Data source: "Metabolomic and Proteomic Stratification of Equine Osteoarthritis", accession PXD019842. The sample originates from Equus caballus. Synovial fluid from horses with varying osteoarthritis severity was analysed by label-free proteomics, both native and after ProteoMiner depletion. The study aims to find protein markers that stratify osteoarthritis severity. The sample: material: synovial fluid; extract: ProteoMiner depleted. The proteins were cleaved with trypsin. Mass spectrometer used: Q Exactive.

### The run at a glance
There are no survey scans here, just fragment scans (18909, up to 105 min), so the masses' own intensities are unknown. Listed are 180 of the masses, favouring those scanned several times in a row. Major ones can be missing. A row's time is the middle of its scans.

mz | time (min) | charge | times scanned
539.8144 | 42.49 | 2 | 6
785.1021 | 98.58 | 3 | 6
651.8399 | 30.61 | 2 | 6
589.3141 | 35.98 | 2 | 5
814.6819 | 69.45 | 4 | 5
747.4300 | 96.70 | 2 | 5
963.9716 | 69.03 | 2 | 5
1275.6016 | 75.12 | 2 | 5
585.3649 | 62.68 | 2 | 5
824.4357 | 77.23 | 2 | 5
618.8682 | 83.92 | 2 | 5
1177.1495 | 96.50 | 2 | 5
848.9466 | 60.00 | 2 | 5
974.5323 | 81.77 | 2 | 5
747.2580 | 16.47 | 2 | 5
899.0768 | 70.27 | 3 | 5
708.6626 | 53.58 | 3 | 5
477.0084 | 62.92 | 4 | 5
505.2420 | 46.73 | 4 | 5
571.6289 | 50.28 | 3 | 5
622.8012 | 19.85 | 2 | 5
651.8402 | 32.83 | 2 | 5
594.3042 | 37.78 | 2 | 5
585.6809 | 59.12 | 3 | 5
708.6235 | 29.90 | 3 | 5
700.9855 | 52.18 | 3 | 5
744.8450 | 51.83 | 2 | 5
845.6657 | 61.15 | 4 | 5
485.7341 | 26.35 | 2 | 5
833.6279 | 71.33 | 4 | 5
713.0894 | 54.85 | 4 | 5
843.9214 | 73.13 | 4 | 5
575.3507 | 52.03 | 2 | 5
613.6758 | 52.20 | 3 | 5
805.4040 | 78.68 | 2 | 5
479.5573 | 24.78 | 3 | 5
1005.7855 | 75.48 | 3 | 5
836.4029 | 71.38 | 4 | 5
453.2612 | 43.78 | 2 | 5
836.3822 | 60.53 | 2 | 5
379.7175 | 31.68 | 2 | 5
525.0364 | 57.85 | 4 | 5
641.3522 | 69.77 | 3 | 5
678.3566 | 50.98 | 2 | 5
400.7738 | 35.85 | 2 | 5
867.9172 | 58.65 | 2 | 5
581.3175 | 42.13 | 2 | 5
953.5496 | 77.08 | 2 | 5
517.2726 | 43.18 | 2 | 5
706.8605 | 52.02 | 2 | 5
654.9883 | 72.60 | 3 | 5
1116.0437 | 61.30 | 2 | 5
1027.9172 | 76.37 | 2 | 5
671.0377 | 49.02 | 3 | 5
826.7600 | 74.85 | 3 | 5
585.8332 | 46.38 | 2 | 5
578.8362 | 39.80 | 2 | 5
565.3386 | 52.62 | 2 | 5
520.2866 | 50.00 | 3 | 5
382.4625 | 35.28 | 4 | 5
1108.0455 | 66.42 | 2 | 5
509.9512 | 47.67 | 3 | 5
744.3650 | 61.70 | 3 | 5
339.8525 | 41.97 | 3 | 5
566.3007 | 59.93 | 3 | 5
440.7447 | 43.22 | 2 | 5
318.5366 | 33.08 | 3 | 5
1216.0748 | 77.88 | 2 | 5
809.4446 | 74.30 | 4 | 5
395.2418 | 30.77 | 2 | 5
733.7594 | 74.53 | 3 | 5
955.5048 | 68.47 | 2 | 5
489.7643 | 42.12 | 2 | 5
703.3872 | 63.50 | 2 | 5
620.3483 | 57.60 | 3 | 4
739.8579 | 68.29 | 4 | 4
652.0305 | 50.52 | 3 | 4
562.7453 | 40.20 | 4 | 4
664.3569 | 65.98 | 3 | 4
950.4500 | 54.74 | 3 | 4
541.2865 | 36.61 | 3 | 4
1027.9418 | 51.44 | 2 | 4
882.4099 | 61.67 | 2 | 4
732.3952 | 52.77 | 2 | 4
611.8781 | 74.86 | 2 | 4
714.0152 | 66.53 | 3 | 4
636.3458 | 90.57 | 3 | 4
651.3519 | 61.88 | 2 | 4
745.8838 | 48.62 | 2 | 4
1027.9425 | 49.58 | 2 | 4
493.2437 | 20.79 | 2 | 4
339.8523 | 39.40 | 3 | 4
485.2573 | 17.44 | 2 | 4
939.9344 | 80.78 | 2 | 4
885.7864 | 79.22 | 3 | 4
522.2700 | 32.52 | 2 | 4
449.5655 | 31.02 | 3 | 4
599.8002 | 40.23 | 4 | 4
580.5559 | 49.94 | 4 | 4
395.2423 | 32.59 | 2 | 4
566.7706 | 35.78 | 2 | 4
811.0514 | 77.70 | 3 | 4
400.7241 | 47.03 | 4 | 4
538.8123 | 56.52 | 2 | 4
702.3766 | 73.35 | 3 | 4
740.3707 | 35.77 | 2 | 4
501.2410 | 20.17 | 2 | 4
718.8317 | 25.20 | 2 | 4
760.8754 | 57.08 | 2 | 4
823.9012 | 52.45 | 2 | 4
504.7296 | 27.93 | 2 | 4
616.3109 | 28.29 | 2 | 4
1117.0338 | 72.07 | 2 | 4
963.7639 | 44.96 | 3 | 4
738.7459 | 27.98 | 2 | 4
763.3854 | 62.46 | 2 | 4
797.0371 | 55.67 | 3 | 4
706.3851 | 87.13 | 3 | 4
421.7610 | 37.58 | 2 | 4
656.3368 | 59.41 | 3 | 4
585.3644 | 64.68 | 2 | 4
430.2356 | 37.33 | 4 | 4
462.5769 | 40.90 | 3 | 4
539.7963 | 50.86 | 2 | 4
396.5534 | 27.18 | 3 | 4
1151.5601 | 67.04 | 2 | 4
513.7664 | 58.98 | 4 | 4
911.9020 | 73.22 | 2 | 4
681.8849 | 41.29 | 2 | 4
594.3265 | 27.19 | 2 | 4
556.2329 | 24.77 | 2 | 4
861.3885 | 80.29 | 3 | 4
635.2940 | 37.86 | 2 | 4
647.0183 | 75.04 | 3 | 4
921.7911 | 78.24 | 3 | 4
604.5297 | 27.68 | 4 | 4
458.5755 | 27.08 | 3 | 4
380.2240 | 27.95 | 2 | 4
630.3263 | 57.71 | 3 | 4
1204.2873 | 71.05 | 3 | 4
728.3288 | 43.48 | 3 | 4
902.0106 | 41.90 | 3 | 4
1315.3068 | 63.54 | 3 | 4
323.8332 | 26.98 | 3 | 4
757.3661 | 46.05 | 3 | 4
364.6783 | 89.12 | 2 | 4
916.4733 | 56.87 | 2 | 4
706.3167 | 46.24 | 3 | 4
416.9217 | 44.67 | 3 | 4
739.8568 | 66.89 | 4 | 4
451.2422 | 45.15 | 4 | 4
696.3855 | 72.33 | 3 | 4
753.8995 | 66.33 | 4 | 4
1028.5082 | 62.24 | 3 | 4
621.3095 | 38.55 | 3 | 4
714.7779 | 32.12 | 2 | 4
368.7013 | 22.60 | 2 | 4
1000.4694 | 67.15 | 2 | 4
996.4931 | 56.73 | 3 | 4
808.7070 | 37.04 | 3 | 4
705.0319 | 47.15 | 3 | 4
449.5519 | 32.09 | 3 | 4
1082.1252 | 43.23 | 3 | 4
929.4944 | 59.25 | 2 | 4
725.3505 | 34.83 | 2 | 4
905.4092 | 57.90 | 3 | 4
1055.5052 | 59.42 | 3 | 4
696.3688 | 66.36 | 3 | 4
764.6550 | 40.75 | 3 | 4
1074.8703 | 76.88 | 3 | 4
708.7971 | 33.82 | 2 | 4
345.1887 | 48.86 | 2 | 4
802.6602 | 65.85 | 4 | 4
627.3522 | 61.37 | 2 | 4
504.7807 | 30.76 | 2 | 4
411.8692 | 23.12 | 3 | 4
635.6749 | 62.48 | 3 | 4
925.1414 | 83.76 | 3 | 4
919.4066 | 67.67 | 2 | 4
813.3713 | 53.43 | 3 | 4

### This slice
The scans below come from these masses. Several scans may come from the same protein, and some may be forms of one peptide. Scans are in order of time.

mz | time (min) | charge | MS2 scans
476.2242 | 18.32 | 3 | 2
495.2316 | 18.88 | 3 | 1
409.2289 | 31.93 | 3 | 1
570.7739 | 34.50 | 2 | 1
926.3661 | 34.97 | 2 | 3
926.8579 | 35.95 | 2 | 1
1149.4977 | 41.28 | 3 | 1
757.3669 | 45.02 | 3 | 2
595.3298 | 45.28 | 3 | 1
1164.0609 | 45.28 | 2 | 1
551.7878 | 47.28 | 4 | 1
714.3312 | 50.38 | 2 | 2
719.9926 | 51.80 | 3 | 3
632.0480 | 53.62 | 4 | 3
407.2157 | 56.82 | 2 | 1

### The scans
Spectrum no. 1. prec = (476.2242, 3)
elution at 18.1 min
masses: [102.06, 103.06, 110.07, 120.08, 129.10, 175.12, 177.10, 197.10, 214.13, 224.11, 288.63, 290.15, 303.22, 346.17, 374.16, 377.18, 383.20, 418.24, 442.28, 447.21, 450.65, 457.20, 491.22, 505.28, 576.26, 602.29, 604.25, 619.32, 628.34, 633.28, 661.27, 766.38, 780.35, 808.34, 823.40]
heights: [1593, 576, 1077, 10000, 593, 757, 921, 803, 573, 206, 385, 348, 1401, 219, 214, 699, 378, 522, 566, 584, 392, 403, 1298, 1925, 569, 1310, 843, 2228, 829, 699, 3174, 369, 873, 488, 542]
Top candidate: GRC(cam)TEGFNSDRK (near certain)
From: Vitronectin (VTN, F6V881)
Ions assigned: y2 = 303.22, y3 = 418.24, y4 = 505.28, y5 = 619.32, y6 = 766.38, y7 = 823.40, b2 = 214.13, b3 = 374.16, b5 = 604.25, b6 = 661.27, b7 = 808.34, y1-18 = 129.10, y5-17 = 602.29, b2-17 = 197.10, b4-18 = 457.20, a3 = 346.17, a5 = 576.26, a6 = 633.28, a7 = 780.35, imm(E) = 102.06, imm(F) = 120.08

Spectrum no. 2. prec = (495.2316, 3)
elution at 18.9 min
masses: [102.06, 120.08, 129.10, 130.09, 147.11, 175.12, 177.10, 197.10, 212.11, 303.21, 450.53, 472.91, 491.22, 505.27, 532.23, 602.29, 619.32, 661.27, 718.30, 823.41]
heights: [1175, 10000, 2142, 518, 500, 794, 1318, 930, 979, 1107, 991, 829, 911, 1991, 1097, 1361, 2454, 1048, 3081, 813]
Against scan 1, the neutral mass is about 57.02 Da heavier. Recurring here: that scan's y2, y4, y5 and y7. Moved by the same mass: that scan's b5 to 661.27, b6 to 718.30.
Top candidate: (cam)-GRC(cam)TEGFNSDRK (likely)
From: Vitronectin (VTN, F6V881), if the peptide is right
Ions assigned: y1 = 147.11, y2 = 303.21, y4 = 505.27, y5 = 619.32, y7 = 823.41, b4 = 532.23, b5 = 661.27, b6 = 718.30, y1-18 = 129.10, y1-17 = 130.09, y5-17 = 602.29, imm(E) = 102.06, imm(F) = 120.08

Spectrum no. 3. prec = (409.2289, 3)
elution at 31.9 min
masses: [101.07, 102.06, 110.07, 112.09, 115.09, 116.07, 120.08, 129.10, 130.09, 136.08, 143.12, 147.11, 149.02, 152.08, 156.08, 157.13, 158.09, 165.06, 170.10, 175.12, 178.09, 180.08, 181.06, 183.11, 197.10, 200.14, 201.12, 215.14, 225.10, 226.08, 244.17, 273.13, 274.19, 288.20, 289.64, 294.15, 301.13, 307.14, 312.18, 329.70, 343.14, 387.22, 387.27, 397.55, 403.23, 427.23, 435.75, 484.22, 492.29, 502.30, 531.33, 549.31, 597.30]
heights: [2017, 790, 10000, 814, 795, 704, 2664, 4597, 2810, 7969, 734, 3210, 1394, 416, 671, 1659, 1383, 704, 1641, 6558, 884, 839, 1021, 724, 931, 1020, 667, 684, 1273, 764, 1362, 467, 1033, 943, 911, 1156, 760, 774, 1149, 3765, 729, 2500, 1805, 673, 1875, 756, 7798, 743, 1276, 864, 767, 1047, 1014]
Top candidate: QNLPDRDLVR (near certain)
From: Uncharacterized protein (A0A3Q2GVX6)
Ions assigned: y1 = 175.12, y2 = 274.19, y3 = 387.27, y4 = 502.30, y5^2+ = 329.70, y6^2+ = 387.22, y7^2+ = 435.75, y8^2+ = 492.29, y9^2+ = 549.31, y1-17 = 158.09, y7-17^2+ = 427.23, b2-18 = 225.10, b2-17 = 226.08, a1 = 101.07, parent-18^3+ = 403.23, int. PDRD = 484.22, int. PDRDL = 597.30, imm(R-17) = 112.09

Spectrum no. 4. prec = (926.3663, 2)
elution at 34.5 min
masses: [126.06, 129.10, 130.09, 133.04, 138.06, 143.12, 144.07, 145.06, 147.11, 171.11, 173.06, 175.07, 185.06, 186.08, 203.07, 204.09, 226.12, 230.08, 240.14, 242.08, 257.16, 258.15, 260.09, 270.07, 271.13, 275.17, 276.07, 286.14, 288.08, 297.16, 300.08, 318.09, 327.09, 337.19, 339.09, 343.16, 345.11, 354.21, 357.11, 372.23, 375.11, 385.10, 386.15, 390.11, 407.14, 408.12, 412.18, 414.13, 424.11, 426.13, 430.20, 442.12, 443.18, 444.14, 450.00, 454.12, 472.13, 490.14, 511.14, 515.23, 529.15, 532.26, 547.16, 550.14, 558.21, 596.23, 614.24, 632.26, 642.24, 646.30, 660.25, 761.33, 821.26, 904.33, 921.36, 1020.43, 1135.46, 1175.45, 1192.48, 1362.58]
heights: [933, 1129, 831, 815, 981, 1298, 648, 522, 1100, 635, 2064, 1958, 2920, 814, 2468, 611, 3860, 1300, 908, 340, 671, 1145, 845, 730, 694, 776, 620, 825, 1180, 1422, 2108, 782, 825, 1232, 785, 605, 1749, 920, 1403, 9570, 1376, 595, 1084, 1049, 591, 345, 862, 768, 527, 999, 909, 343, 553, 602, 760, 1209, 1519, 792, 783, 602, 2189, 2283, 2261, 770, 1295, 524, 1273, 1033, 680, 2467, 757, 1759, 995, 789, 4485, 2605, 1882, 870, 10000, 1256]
Top candidate: DSDGDGIGDVC(cam)DNC(cam)PQK (near certain)
From: Cartilage oligomeric matrix protein (COMP, F6U3D3)
Ions assigned: y1 = 147.11, y2 = 275.17, y3 = 372.23, y4 = 532.26, y5 = 646.30, y6 = 761.33, y7 = 921.36, y8 = 1020.43, y9 = 1135.46, y10 = 1192.48, y12 = 1362.58, b2 = 203.07, b3 = 318.09, b4 = 375.11, b5 = 490.14, b6 = 547.16, b7 = 660.25, y1-18 = 129.10, y1-17 = 130.09, y2-18 = 257.16, y2-17 = 258.15, y3-18 = 354.21, y4-17 = 515.23, y7-17 = 904.33, y10-17 = 1175.45, b2-18 = 185.06, b3-18 = 300.08, b4-18 = 357.11, b5-18 = 472.13, b6-18 = 529.15, b7-18 = 642.24, a2 = 175.07, a7 = 632.26, int. GI-28 = 143.12, int. DG-28 = 145.06, int. GI = 171.11, int. DG = 173.06, int. PQ = 226.12, int. DN = 230.08, int. SDG-18 = 242.08, int. SDG = 260.09, int. C(cam)D = 276.07, int. DGI = 286.14, int. DGD = 288.08, int. GDGI = 343.16, int. DGDG = 345.11, int. C(cam)PQ = 386.15, int. C(cam)DN = 390.11, int. C(cam)DNC(cam) = 550.14, imm(C(cam)) = 133.04

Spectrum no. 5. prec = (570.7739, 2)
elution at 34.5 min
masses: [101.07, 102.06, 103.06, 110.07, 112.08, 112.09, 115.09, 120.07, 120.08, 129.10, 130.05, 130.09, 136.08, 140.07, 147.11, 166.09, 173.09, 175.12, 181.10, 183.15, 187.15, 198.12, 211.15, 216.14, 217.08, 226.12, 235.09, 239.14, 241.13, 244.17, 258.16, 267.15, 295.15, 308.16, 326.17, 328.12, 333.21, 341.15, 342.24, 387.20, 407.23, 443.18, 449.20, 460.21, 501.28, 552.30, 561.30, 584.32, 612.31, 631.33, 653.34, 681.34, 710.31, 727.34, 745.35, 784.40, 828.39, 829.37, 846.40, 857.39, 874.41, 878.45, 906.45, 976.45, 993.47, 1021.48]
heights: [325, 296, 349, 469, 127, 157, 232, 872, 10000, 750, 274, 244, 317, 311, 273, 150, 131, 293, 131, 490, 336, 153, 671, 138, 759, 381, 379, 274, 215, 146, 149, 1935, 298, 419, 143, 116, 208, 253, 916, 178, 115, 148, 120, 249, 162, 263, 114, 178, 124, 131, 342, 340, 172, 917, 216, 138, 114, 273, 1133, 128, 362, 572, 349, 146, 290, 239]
Top candidate: FFTREPQDT (near certain)
From: Clusterin (CLU, Q29482)
Ions assigned: y1 = 120.07, y2 = 235.09, y4 = 460.21, y6 = 745.35, y7 = 846.40, y8 = 993.47, b2 = 295.15, b4 = 552.30, b5 = 681.34, b7 = 906.45, b8 = 1021.48, y1-18 = 102.06, y2-18 = 217.08, y4-17 = 443.18, y6-18 = 727.34, y7-18 = 828.39, y7-17 = 829.37, y8-17 = 976.45, a2 = 267.15, a5 = 653.34, a7 = 878.45, int. PQ-28 = 198.12, int. PQ = 226.12, int. TR = 258.16, int. PQD = 341.15, int. TRE = 387.20, imm(Q) = 101.07, imm(R-17) = 112.09, imm(F) = 120.08

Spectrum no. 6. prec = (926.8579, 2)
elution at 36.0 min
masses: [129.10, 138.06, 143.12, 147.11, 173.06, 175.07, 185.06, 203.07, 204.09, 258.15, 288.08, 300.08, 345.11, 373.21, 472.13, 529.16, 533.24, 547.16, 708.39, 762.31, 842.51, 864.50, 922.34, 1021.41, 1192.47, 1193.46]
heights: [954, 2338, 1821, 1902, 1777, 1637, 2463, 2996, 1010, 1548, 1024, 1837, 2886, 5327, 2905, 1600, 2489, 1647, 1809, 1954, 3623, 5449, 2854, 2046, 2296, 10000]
Compared with scan 4, the neutral mass is about 0.98 Da heavier. Shared peaks include that scan's b2, b6 and y1. Shifted by that mass: that scan's y3 to 373.21, y4 to 533.24, y6 to 762.31, y7 to 922.34, y8 to 1021.41.
Top candidate: DSDGDGIGDVC(cam)DNC(cam)PQ(deam)K (near certain)
From: Cartilage oligomeric matrix protein (COMP, F6U3D3)
Ions assigned: y1 = 147.11, y3 = 373.21, y4 = 533.24, y6 = 762.31, y7 = 922.34, y8 = 1021.41, y10 = 1193.46, b2 = 203.07, b6 = 547.16, y1-18 = 129.10, y2-18 = 258.15, b2-18 = 185.06, b3-18 = 300.08, b5-18 = 472.13, b6-18 = 529.16, a2 = 175.07, int. DG = 173.06, int. DGD = 288.08, int. DGDG = 345.11

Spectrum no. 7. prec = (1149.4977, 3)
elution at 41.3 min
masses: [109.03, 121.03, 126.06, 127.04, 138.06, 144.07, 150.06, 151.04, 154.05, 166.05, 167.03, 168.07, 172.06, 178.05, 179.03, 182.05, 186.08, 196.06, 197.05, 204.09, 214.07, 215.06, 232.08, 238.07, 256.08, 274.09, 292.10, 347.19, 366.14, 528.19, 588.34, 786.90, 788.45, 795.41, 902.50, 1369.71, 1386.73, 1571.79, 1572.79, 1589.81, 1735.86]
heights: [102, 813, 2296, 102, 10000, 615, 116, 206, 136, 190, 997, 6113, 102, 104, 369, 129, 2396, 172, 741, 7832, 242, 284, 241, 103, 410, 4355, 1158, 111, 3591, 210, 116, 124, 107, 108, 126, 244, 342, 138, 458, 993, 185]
Top candidate: QELN(HexNAc4Hex5Fuc1NeuAc1)NSLQLAEK (very likely)
From: Clusterin (CLU, Q29482)
Ions assigned: y3 = 347.19, y5 = 588.34, y7 = 788.45, y8 = 902.50, HexNAc fragment = 138.06, HexNAc fragment = 144.07, HexNAc-2H2O = 168.07, HexNAc-H2O = 186.08, HexNAc = 204.09, NeuAc-H2O = 274.09, NeuAc = 292.10, HexHexNAc = 366.14, Hex2HexNAc = 528.19, Y1^2+ = 795.41, Y0 = 1386.73, Y1 = 1589.81, Y1+Fuc = 1735.86

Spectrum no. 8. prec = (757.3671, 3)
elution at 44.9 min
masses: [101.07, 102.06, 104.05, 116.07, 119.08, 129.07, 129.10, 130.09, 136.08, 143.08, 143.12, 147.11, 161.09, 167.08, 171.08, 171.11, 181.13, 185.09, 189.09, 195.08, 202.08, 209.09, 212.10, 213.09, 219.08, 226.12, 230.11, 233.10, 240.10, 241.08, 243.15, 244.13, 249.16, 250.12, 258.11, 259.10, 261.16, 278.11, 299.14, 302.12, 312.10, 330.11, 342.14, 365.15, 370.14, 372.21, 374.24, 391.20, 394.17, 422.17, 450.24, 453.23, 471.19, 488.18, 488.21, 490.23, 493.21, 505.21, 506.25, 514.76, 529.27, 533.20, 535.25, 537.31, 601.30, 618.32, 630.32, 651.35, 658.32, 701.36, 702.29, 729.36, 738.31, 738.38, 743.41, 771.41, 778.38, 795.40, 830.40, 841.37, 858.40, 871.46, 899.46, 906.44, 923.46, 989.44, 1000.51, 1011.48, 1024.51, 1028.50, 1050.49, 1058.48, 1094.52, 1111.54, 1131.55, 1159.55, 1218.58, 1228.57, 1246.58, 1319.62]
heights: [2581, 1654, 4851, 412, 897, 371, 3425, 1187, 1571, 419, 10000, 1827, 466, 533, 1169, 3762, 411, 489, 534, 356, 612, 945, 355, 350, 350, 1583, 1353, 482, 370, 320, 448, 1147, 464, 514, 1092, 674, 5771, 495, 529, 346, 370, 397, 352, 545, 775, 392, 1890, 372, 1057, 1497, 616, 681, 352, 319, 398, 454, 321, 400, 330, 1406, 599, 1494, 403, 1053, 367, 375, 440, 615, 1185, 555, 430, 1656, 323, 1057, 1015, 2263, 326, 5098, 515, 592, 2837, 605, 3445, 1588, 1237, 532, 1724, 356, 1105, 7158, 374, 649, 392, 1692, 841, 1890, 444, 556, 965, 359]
Top candidate: AVSDRELQEMSTQGSNYINK (near certain)
From: Clusterin (CLU, Q29482)
Ions assigned: y1 = 147.11, y2 = 261.16, y3 = 374.24, y4 = 537.31, y5 = 651.35, y6 = 738.38, y7 = 795.40, y8 = 923.46, y9 = 1024.51, y10 = 1111.54, y18^2+ = 1050.49, b2 = 171.11, b5 = 529.27, b6 = 658.32, b7 = 771.41, b8 = 899.46, b8^2+ = 450.24, b9 = 1028.50, b9^2+ = 514.76, b10 = 1159.55, b11 = 1246.58, y1-18 = 129.10, y1-17 = 130.09, y2-18 = 243.15, y2-17 = 244.13, y7-17 = 778.38, y8-17 = 906.44, y8-18^2+ = 453.23, y10-17 = 1094.52, b9-17 = 1011.48, b9-17^2+ = 506.25, b11-18 = 1228.57, a2 = 143.12, a6 = 630.32, a7 = 743.41, a8 = 871.46, a9 = 1000.51, a10 = 1131.55, a11 = 1218.58, int. ST-28 = 161.09, int. ST-18 = 171.08, int. ST = 189.09, int. SN = 202.08, int. TQ-18 = 212.10, int. MS = 219.08, int. TQ = 230.11, int. QE-18 = 240.10, int. NY-28 = 250.12, int. QE = 258.11, int. GSN = 259.10, int. NY = 278.11, int. SNY = 365.15, int. NYI = 391.20, int. GSNY = 422.17, int. SDRE = 488.21, imm(Q) = 101.07, imm(E) = 102.06, imm(M) = 104.05, imm(Y) = 136.08

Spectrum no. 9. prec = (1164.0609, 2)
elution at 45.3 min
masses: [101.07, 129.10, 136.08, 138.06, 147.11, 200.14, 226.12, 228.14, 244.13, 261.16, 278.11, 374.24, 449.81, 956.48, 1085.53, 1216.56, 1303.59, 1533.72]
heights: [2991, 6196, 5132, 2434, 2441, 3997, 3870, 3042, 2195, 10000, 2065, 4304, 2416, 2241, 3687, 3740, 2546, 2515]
Top candidate: (cam)-AVSDRELQEMSTQGSNYINK (long shot)
From: Clusterin (CLU, Q29482), if the peptide is right
Ions assigned: y1 = 147.11, y2 = 261.16, y3 = 374.24, b2 = 228.14, b8 = 956.48, b9 = 1085.53, b10 = 1216.56, b11 = 1303.59, y1-18 = 129.10, y2-17 = 244.13, a1 = 101.07, a2 = 200.14, int. NY = 278.11, imm(Y) = 136.08

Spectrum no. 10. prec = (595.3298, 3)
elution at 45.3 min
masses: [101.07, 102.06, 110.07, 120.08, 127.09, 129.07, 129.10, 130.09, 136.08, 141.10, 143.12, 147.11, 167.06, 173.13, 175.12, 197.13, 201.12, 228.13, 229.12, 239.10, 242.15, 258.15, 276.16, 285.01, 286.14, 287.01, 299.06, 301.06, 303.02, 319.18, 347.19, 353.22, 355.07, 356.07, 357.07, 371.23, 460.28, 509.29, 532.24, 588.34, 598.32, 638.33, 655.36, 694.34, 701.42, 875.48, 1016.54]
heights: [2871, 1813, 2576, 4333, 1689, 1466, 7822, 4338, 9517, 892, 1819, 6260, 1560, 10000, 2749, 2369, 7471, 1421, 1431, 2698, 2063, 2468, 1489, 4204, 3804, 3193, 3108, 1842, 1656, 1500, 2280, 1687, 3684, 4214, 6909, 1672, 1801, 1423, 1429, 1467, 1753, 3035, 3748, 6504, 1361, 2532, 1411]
Top candidate: QLRQELNNSLQLAEK (near certain)
From: Clusterin (CLU, Q29482)
Ions assigned: y1 = 147.11, y2 = 276.16, y3 = 347.19, y4 = 460.28, y5 = 588.34, y6 = 701.42, y9 = 1016.54, b2 = 242.15, b5 = 655.36, y1-18 = 129.10, y1-17 = 130.09, y2-18 = 258.15, b4-17 = 509.29, b5-17 = 638.33, b5-18^2+ = 319.18, a1 = 101.07, imm(E) = 102.06

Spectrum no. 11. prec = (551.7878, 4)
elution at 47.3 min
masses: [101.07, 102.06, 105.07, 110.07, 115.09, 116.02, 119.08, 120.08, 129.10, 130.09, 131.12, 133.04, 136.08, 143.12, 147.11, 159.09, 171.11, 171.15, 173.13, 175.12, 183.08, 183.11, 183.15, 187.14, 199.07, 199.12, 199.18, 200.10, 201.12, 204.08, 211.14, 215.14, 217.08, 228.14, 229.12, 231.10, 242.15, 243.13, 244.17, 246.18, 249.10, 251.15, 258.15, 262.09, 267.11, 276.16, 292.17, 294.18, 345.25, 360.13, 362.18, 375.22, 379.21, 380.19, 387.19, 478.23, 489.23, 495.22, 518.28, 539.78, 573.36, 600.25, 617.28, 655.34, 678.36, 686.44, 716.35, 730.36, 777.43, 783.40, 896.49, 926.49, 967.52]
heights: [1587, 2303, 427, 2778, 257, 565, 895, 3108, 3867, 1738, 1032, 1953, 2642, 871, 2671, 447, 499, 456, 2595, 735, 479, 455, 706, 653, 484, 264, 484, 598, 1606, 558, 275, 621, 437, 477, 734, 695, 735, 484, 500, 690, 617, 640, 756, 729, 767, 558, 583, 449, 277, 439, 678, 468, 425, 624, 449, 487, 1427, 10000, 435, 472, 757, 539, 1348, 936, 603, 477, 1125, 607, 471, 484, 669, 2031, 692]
Top candidate: LQEHLGVTC(cam)AQALQHLEEK (near certain)
From: Uncharacterized protein (A0A3Q2GVX6)
Ions assigned: y1 = 147.11, y2 = 276.16, y4 = 518.28, y5 = 655.34, y6 = 783.40, y7 = 896.49, y8 = 967.52, b2 = 242.15, b6 = 678.36, b7 = 777.43, y1-18 = 129.10, y1-17 = 130.09, y2-18 = 258.15, y3-18 = 387.19, y9-17^2+ = 539.78, imm(Q) = 101.07, imm(E) = 102.06, imm(H) = 110.07, imm(C(cam)) = 133.04
Likely interfering peptide: TVAAC(cam)NLPIVQGPC(cam)R (3+, m/z 552.62): y1 = 175.12, b2 = 201.12, y4 = 489.23, y5 = 617.28, y6 = 716.35, b7 = 730.36, y8 = 926.49

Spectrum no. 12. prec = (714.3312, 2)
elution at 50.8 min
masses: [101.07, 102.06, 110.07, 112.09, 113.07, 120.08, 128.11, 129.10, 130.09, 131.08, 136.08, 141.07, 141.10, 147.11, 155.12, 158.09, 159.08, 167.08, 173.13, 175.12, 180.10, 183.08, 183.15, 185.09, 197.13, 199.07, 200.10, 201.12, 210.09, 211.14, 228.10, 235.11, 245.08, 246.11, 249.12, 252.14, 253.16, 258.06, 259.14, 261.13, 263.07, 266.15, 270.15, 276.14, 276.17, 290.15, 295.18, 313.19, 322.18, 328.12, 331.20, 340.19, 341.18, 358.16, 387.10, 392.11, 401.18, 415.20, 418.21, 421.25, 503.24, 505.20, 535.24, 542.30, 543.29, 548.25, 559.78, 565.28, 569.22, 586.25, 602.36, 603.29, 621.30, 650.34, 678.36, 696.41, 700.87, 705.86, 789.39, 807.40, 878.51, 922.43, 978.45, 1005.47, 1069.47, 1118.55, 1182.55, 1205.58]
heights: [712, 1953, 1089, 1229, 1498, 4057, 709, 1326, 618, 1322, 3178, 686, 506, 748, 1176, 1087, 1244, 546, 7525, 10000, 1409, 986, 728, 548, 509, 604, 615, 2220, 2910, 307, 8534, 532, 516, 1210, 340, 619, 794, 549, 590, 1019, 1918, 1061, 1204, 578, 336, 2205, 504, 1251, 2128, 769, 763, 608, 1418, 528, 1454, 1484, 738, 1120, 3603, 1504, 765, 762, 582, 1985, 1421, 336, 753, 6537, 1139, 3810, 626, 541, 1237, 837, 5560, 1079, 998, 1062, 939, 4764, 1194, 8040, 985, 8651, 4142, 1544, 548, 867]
Top candidate: ASSIM(ox)DELFQDR (near certain)
From: Clusterin (CLU, Q29482)
Ions assigned: y1 = 175.12, y2 = 290.15, y3 = 418.21, y4 = 565.28, y5 = 678.36, y6 = 807.40, y7 = 922.43, y8 = 1069.47, y8^2+ = 535.24, y9 = 1182.55, b2 = 159.08, b3 = 246.11, y1-17 = 158.09, y3-17 = 401.18, y4-17 = 548.25, y6-18 = 789.39, y8-64 = 1005.47, y8-64^2+ = 503.24, y9-64 = 1118.55, y10-64 = 1205.58, b2-18 = 141.07, b3-18 = 228.10, b4-18 = 341.18, a2 = 131.08, int. SI-28 = 173.13, int. SI = 201.12, int. DE = 245.08, int. IM(ox) = 261.13, int. M(ox)D = 263.07, int. FQ = 276.14, int. DEL = 358.16, int. M(ox)DE = 392.11, int. IM(ox)DE = 505.20, imm(Q) = 101.07, imm(E) = 102.06, imm(R-17) = 112.09, imm(F) = 120.08

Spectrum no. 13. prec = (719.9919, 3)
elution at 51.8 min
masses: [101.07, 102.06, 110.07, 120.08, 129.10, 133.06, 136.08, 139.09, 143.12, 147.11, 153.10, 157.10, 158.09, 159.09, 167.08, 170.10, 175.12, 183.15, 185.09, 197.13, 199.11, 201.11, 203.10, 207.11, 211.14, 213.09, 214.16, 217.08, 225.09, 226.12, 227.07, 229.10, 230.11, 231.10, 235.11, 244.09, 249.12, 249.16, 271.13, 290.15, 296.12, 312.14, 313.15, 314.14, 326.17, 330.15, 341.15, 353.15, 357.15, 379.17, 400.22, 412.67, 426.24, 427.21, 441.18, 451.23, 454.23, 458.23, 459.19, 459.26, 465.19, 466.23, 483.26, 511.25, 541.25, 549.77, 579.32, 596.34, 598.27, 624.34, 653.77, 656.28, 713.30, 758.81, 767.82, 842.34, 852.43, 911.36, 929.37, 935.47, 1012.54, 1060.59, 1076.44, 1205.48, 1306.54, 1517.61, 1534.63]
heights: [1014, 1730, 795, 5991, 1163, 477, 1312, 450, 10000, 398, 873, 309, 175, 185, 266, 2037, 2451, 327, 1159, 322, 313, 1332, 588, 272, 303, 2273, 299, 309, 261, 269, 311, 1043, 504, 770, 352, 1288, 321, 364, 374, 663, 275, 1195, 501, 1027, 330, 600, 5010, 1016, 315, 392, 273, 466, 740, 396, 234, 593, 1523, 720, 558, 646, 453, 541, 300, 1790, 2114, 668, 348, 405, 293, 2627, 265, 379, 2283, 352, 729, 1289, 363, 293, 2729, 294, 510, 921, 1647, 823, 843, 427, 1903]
Top candidate: (cam)-LPDQLPMTEFSEGDNHDR (toss-up) / LPD(cam)QLPMTEFSEGDNHDR (long shot)
Localization is not certain.
From: Clusterin (CLU, Q29482), if the peptide is right
Ions assigned for the first candidate: y1 = 175.12, y2 = 290.15, y3 = 427.21, y4 = 541.25, y4^2+ = 271.13, y5 = 656.28, y6 = 713.30, y6^2+ = 357.15, y7 = 842.34, y8 = 929.37, y8^2+ = 465.19, y9 = 1076.44, y10 = 1205.48, y11 = 1306.54, y11^2+ = 653.77, y13 = 1534.63, y13^2+ = 767.82, b4 = 511.25, b5 = 624.34, b7 = 852.43, y1-17 = 158.09, y7-18^2+ = 412.67, y8-18 = 911.36, y13-17 = 1517.61, y13-18^2+ = 758.81, b8-18 = 935.47, a1 = 143.12, a4 = 483.26, a5 = 596.34, int. LP-28 = 183.15, int. PD-28 = 185.09, int. PM-28 = 201.11, int. TE-28 = 203.10, int. FS-28 = 207.11, int. LP = 211.14, int. PD = 213.09, int. SE = 217.08, int. PM = 229.10, int. TE = 231.10, int. FS = 235.11, int. DQ = 244.09, int. PMT-18 = 312.14, int. PMT = 330.15, int. PDQ = 341.15, int. PDQL = 454.23, int. PMTE = 459.19, imm(Q) = 101.07, imm(E) = 102.06, imm(H) = 110.07, imm(F) = 120.08

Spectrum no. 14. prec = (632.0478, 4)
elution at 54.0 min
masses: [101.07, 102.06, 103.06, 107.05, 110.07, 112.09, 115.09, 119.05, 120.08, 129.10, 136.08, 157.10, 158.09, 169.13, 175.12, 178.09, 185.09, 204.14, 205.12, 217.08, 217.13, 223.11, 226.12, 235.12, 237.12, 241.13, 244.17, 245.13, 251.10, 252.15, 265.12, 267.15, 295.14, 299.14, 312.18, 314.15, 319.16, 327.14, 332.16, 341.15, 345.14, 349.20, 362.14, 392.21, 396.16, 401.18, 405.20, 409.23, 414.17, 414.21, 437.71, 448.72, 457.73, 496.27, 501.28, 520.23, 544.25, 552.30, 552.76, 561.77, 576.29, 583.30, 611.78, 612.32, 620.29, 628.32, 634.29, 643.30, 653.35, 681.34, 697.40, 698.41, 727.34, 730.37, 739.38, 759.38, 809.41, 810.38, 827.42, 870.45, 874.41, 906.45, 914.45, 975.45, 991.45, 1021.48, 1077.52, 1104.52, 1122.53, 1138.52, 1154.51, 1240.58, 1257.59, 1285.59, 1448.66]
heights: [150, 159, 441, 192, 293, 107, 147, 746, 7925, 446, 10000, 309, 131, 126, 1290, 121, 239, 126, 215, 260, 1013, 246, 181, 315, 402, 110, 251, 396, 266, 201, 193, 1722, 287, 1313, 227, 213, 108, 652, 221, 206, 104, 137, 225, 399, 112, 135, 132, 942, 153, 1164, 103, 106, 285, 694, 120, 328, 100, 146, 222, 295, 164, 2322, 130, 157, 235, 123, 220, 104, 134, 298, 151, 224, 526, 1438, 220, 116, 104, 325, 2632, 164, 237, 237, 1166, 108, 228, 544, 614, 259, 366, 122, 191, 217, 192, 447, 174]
Against scan 5, the neutral mass is about 1384.63 Da heavier. The peaks in common include that scan's b2, b4, b5, b7 and b8.
Top candidate: FFTREPQDTYYYSPFSSPHR (near certain)
From: Clusterin (CLU, Q29482)
Ions assigned: y1 = 175.12, y2 = 312.18, y3 = 409.23, y3^2+ = 205.12, y4 = 496.27, y5 = 583.30, y6 = 730.37, y7 = 827.42, y7^2+ = 414.21, y8 = 914.45, y8^2+ = 457.73, y9 = 1077.52, y10 = 1240.58, b2 = 295.14, b4 = 552.30, b5 = 681.34, b7 = 906.45, b8 = 1021.48, b9 = 1122.53, b9^2+ = 561.77, b10 = 1285.59, b10^2+ = 643.30, b11 = 1448.66, y1-17 = 158.09, y3-17 = 392.21, y7-18 = 809.41, y7-18^2+ = 405.20, y8-18^2+ = 448.72, y10-18^2+ = 611.78, b9-18 = 1104.52, b9-18^2+ = 552.76, b10-18^2+ = 634.29, a2 = 267.15, a10 = 1257.59, int. SP-28 = 157.10, int. SP = 185.09, int. DT = 217.08, int. PF-28 = 217.13, int. YS-28 = 223.11, int. PQ = 226.12, int. PH = 235.12, int. TY-28 = 237.12, int. PF = 245.13, int. YS = 251.10, int. TY = 265.12, int. YY-28 = 299.14, int. SPF-18 = 314.15, int. YY = 327.14, int. SPF = 332.16, int. PQD = 341.15, int. QDT = 345.14, int. YYS-18 = 396.16, int. YYS = 414.17, imm(Q) = 101.07, imm(E) = 102.06, imm(H) = 110.07, imm(R-17) = 112.09, imm(F) = 120.08, imm(Y) = 136.08

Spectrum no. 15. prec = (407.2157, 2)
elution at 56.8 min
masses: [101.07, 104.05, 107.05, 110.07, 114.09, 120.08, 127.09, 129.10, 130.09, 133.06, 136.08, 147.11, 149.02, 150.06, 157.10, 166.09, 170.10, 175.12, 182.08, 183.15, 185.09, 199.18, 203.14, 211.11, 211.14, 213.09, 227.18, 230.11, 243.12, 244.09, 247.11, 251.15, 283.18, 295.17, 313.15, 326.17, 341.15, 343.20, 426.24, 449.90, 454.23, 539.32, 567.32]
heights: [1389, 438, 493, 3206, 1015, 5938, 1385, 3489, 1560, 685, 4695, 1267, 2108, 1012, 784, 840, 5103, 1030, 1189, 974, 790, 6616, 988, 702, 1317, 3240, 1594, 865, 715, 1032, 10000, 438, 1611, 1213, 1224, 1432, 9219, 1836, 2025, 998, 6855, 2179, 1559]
Top candidate: LPDQLPM (near certain)
From: Clusterin (CLU, Q29482)
Ions assigned: y1 = 150.06, y2 = 247.11, b2 = 211.14, b3 = 326.17, b4 = 454.23, b5 = 567.32, a2 = 183.15, a4 = 426.24, a5 = 539.32, int. PDQ = 341.15, imm(Q) = 101.07, imm(M) = 104.05

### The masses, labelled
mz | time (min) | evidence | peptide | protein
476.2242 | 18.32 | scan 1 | GRC(cam)TEGFNSDRK | VTN
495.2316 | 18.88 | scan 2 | (cam)-GRC(cam)TEGFNSDRK (uncertain) | VTN, if the peptide is right
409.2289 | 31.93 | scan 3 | QNLPDRDLVR | Uncharacterized protein (A0A3Q2GVX6)
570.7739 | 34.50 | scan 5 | FFTREPQDT | CLU
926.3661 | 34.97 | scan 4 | DSDGDGIGDVC(cam)DNC(cam)PQK | COMP
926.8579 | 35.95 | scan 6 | DSDGDGIGDVC(cam)DNC(cam)PQ(deam)K | COMP
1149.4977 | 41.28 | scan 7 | QELN(HexNAc4Hex5Fuc1NeuAc1)NSLQLAEK | CLU
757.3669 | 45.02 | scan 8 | AVSDRELQEMSTQGSNYINK | CLU
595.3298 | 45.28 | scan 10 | QLRQELNNSLQLAEK | CLU
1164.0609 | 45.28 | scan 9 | (cam)-AVSDRELQEMSTQGSNYINK (only a guess) | CLU, if the peptide is right
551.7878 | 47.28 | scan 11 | LQEHLGVTC(cam)AQALQHLEEK | Uncharacterized protein (A0A3Q2GVX6)
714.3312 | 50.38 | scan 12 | ASSIM(ox)DELFQDR | CLU
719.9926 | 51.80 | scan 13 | (cam)-LPDQLPMTEFSEGDNHDR (uncertain) | CLU, if the peptide is right
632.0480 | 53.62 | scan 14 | FFTREPQDTYYYSPFSSPHR | CLU
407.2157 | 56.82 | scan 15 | LPDQLPM | CLU

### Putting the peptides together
- Scans 3 and 11: 2 peptides of Uncharacterized protein (A0A3Q2GVX6). These scans cover residues 39-57 and 174-183 of its 346 residues.
- Scans 5, 7, 8, 10, 12, 14 and 15: 7 peptides of Clusterin (CLU, Q29482). These scans cover residues 24-43, 182-213, 265-271 and 322-336 of its 449 residues. Scans 9 and 13 may belong here too.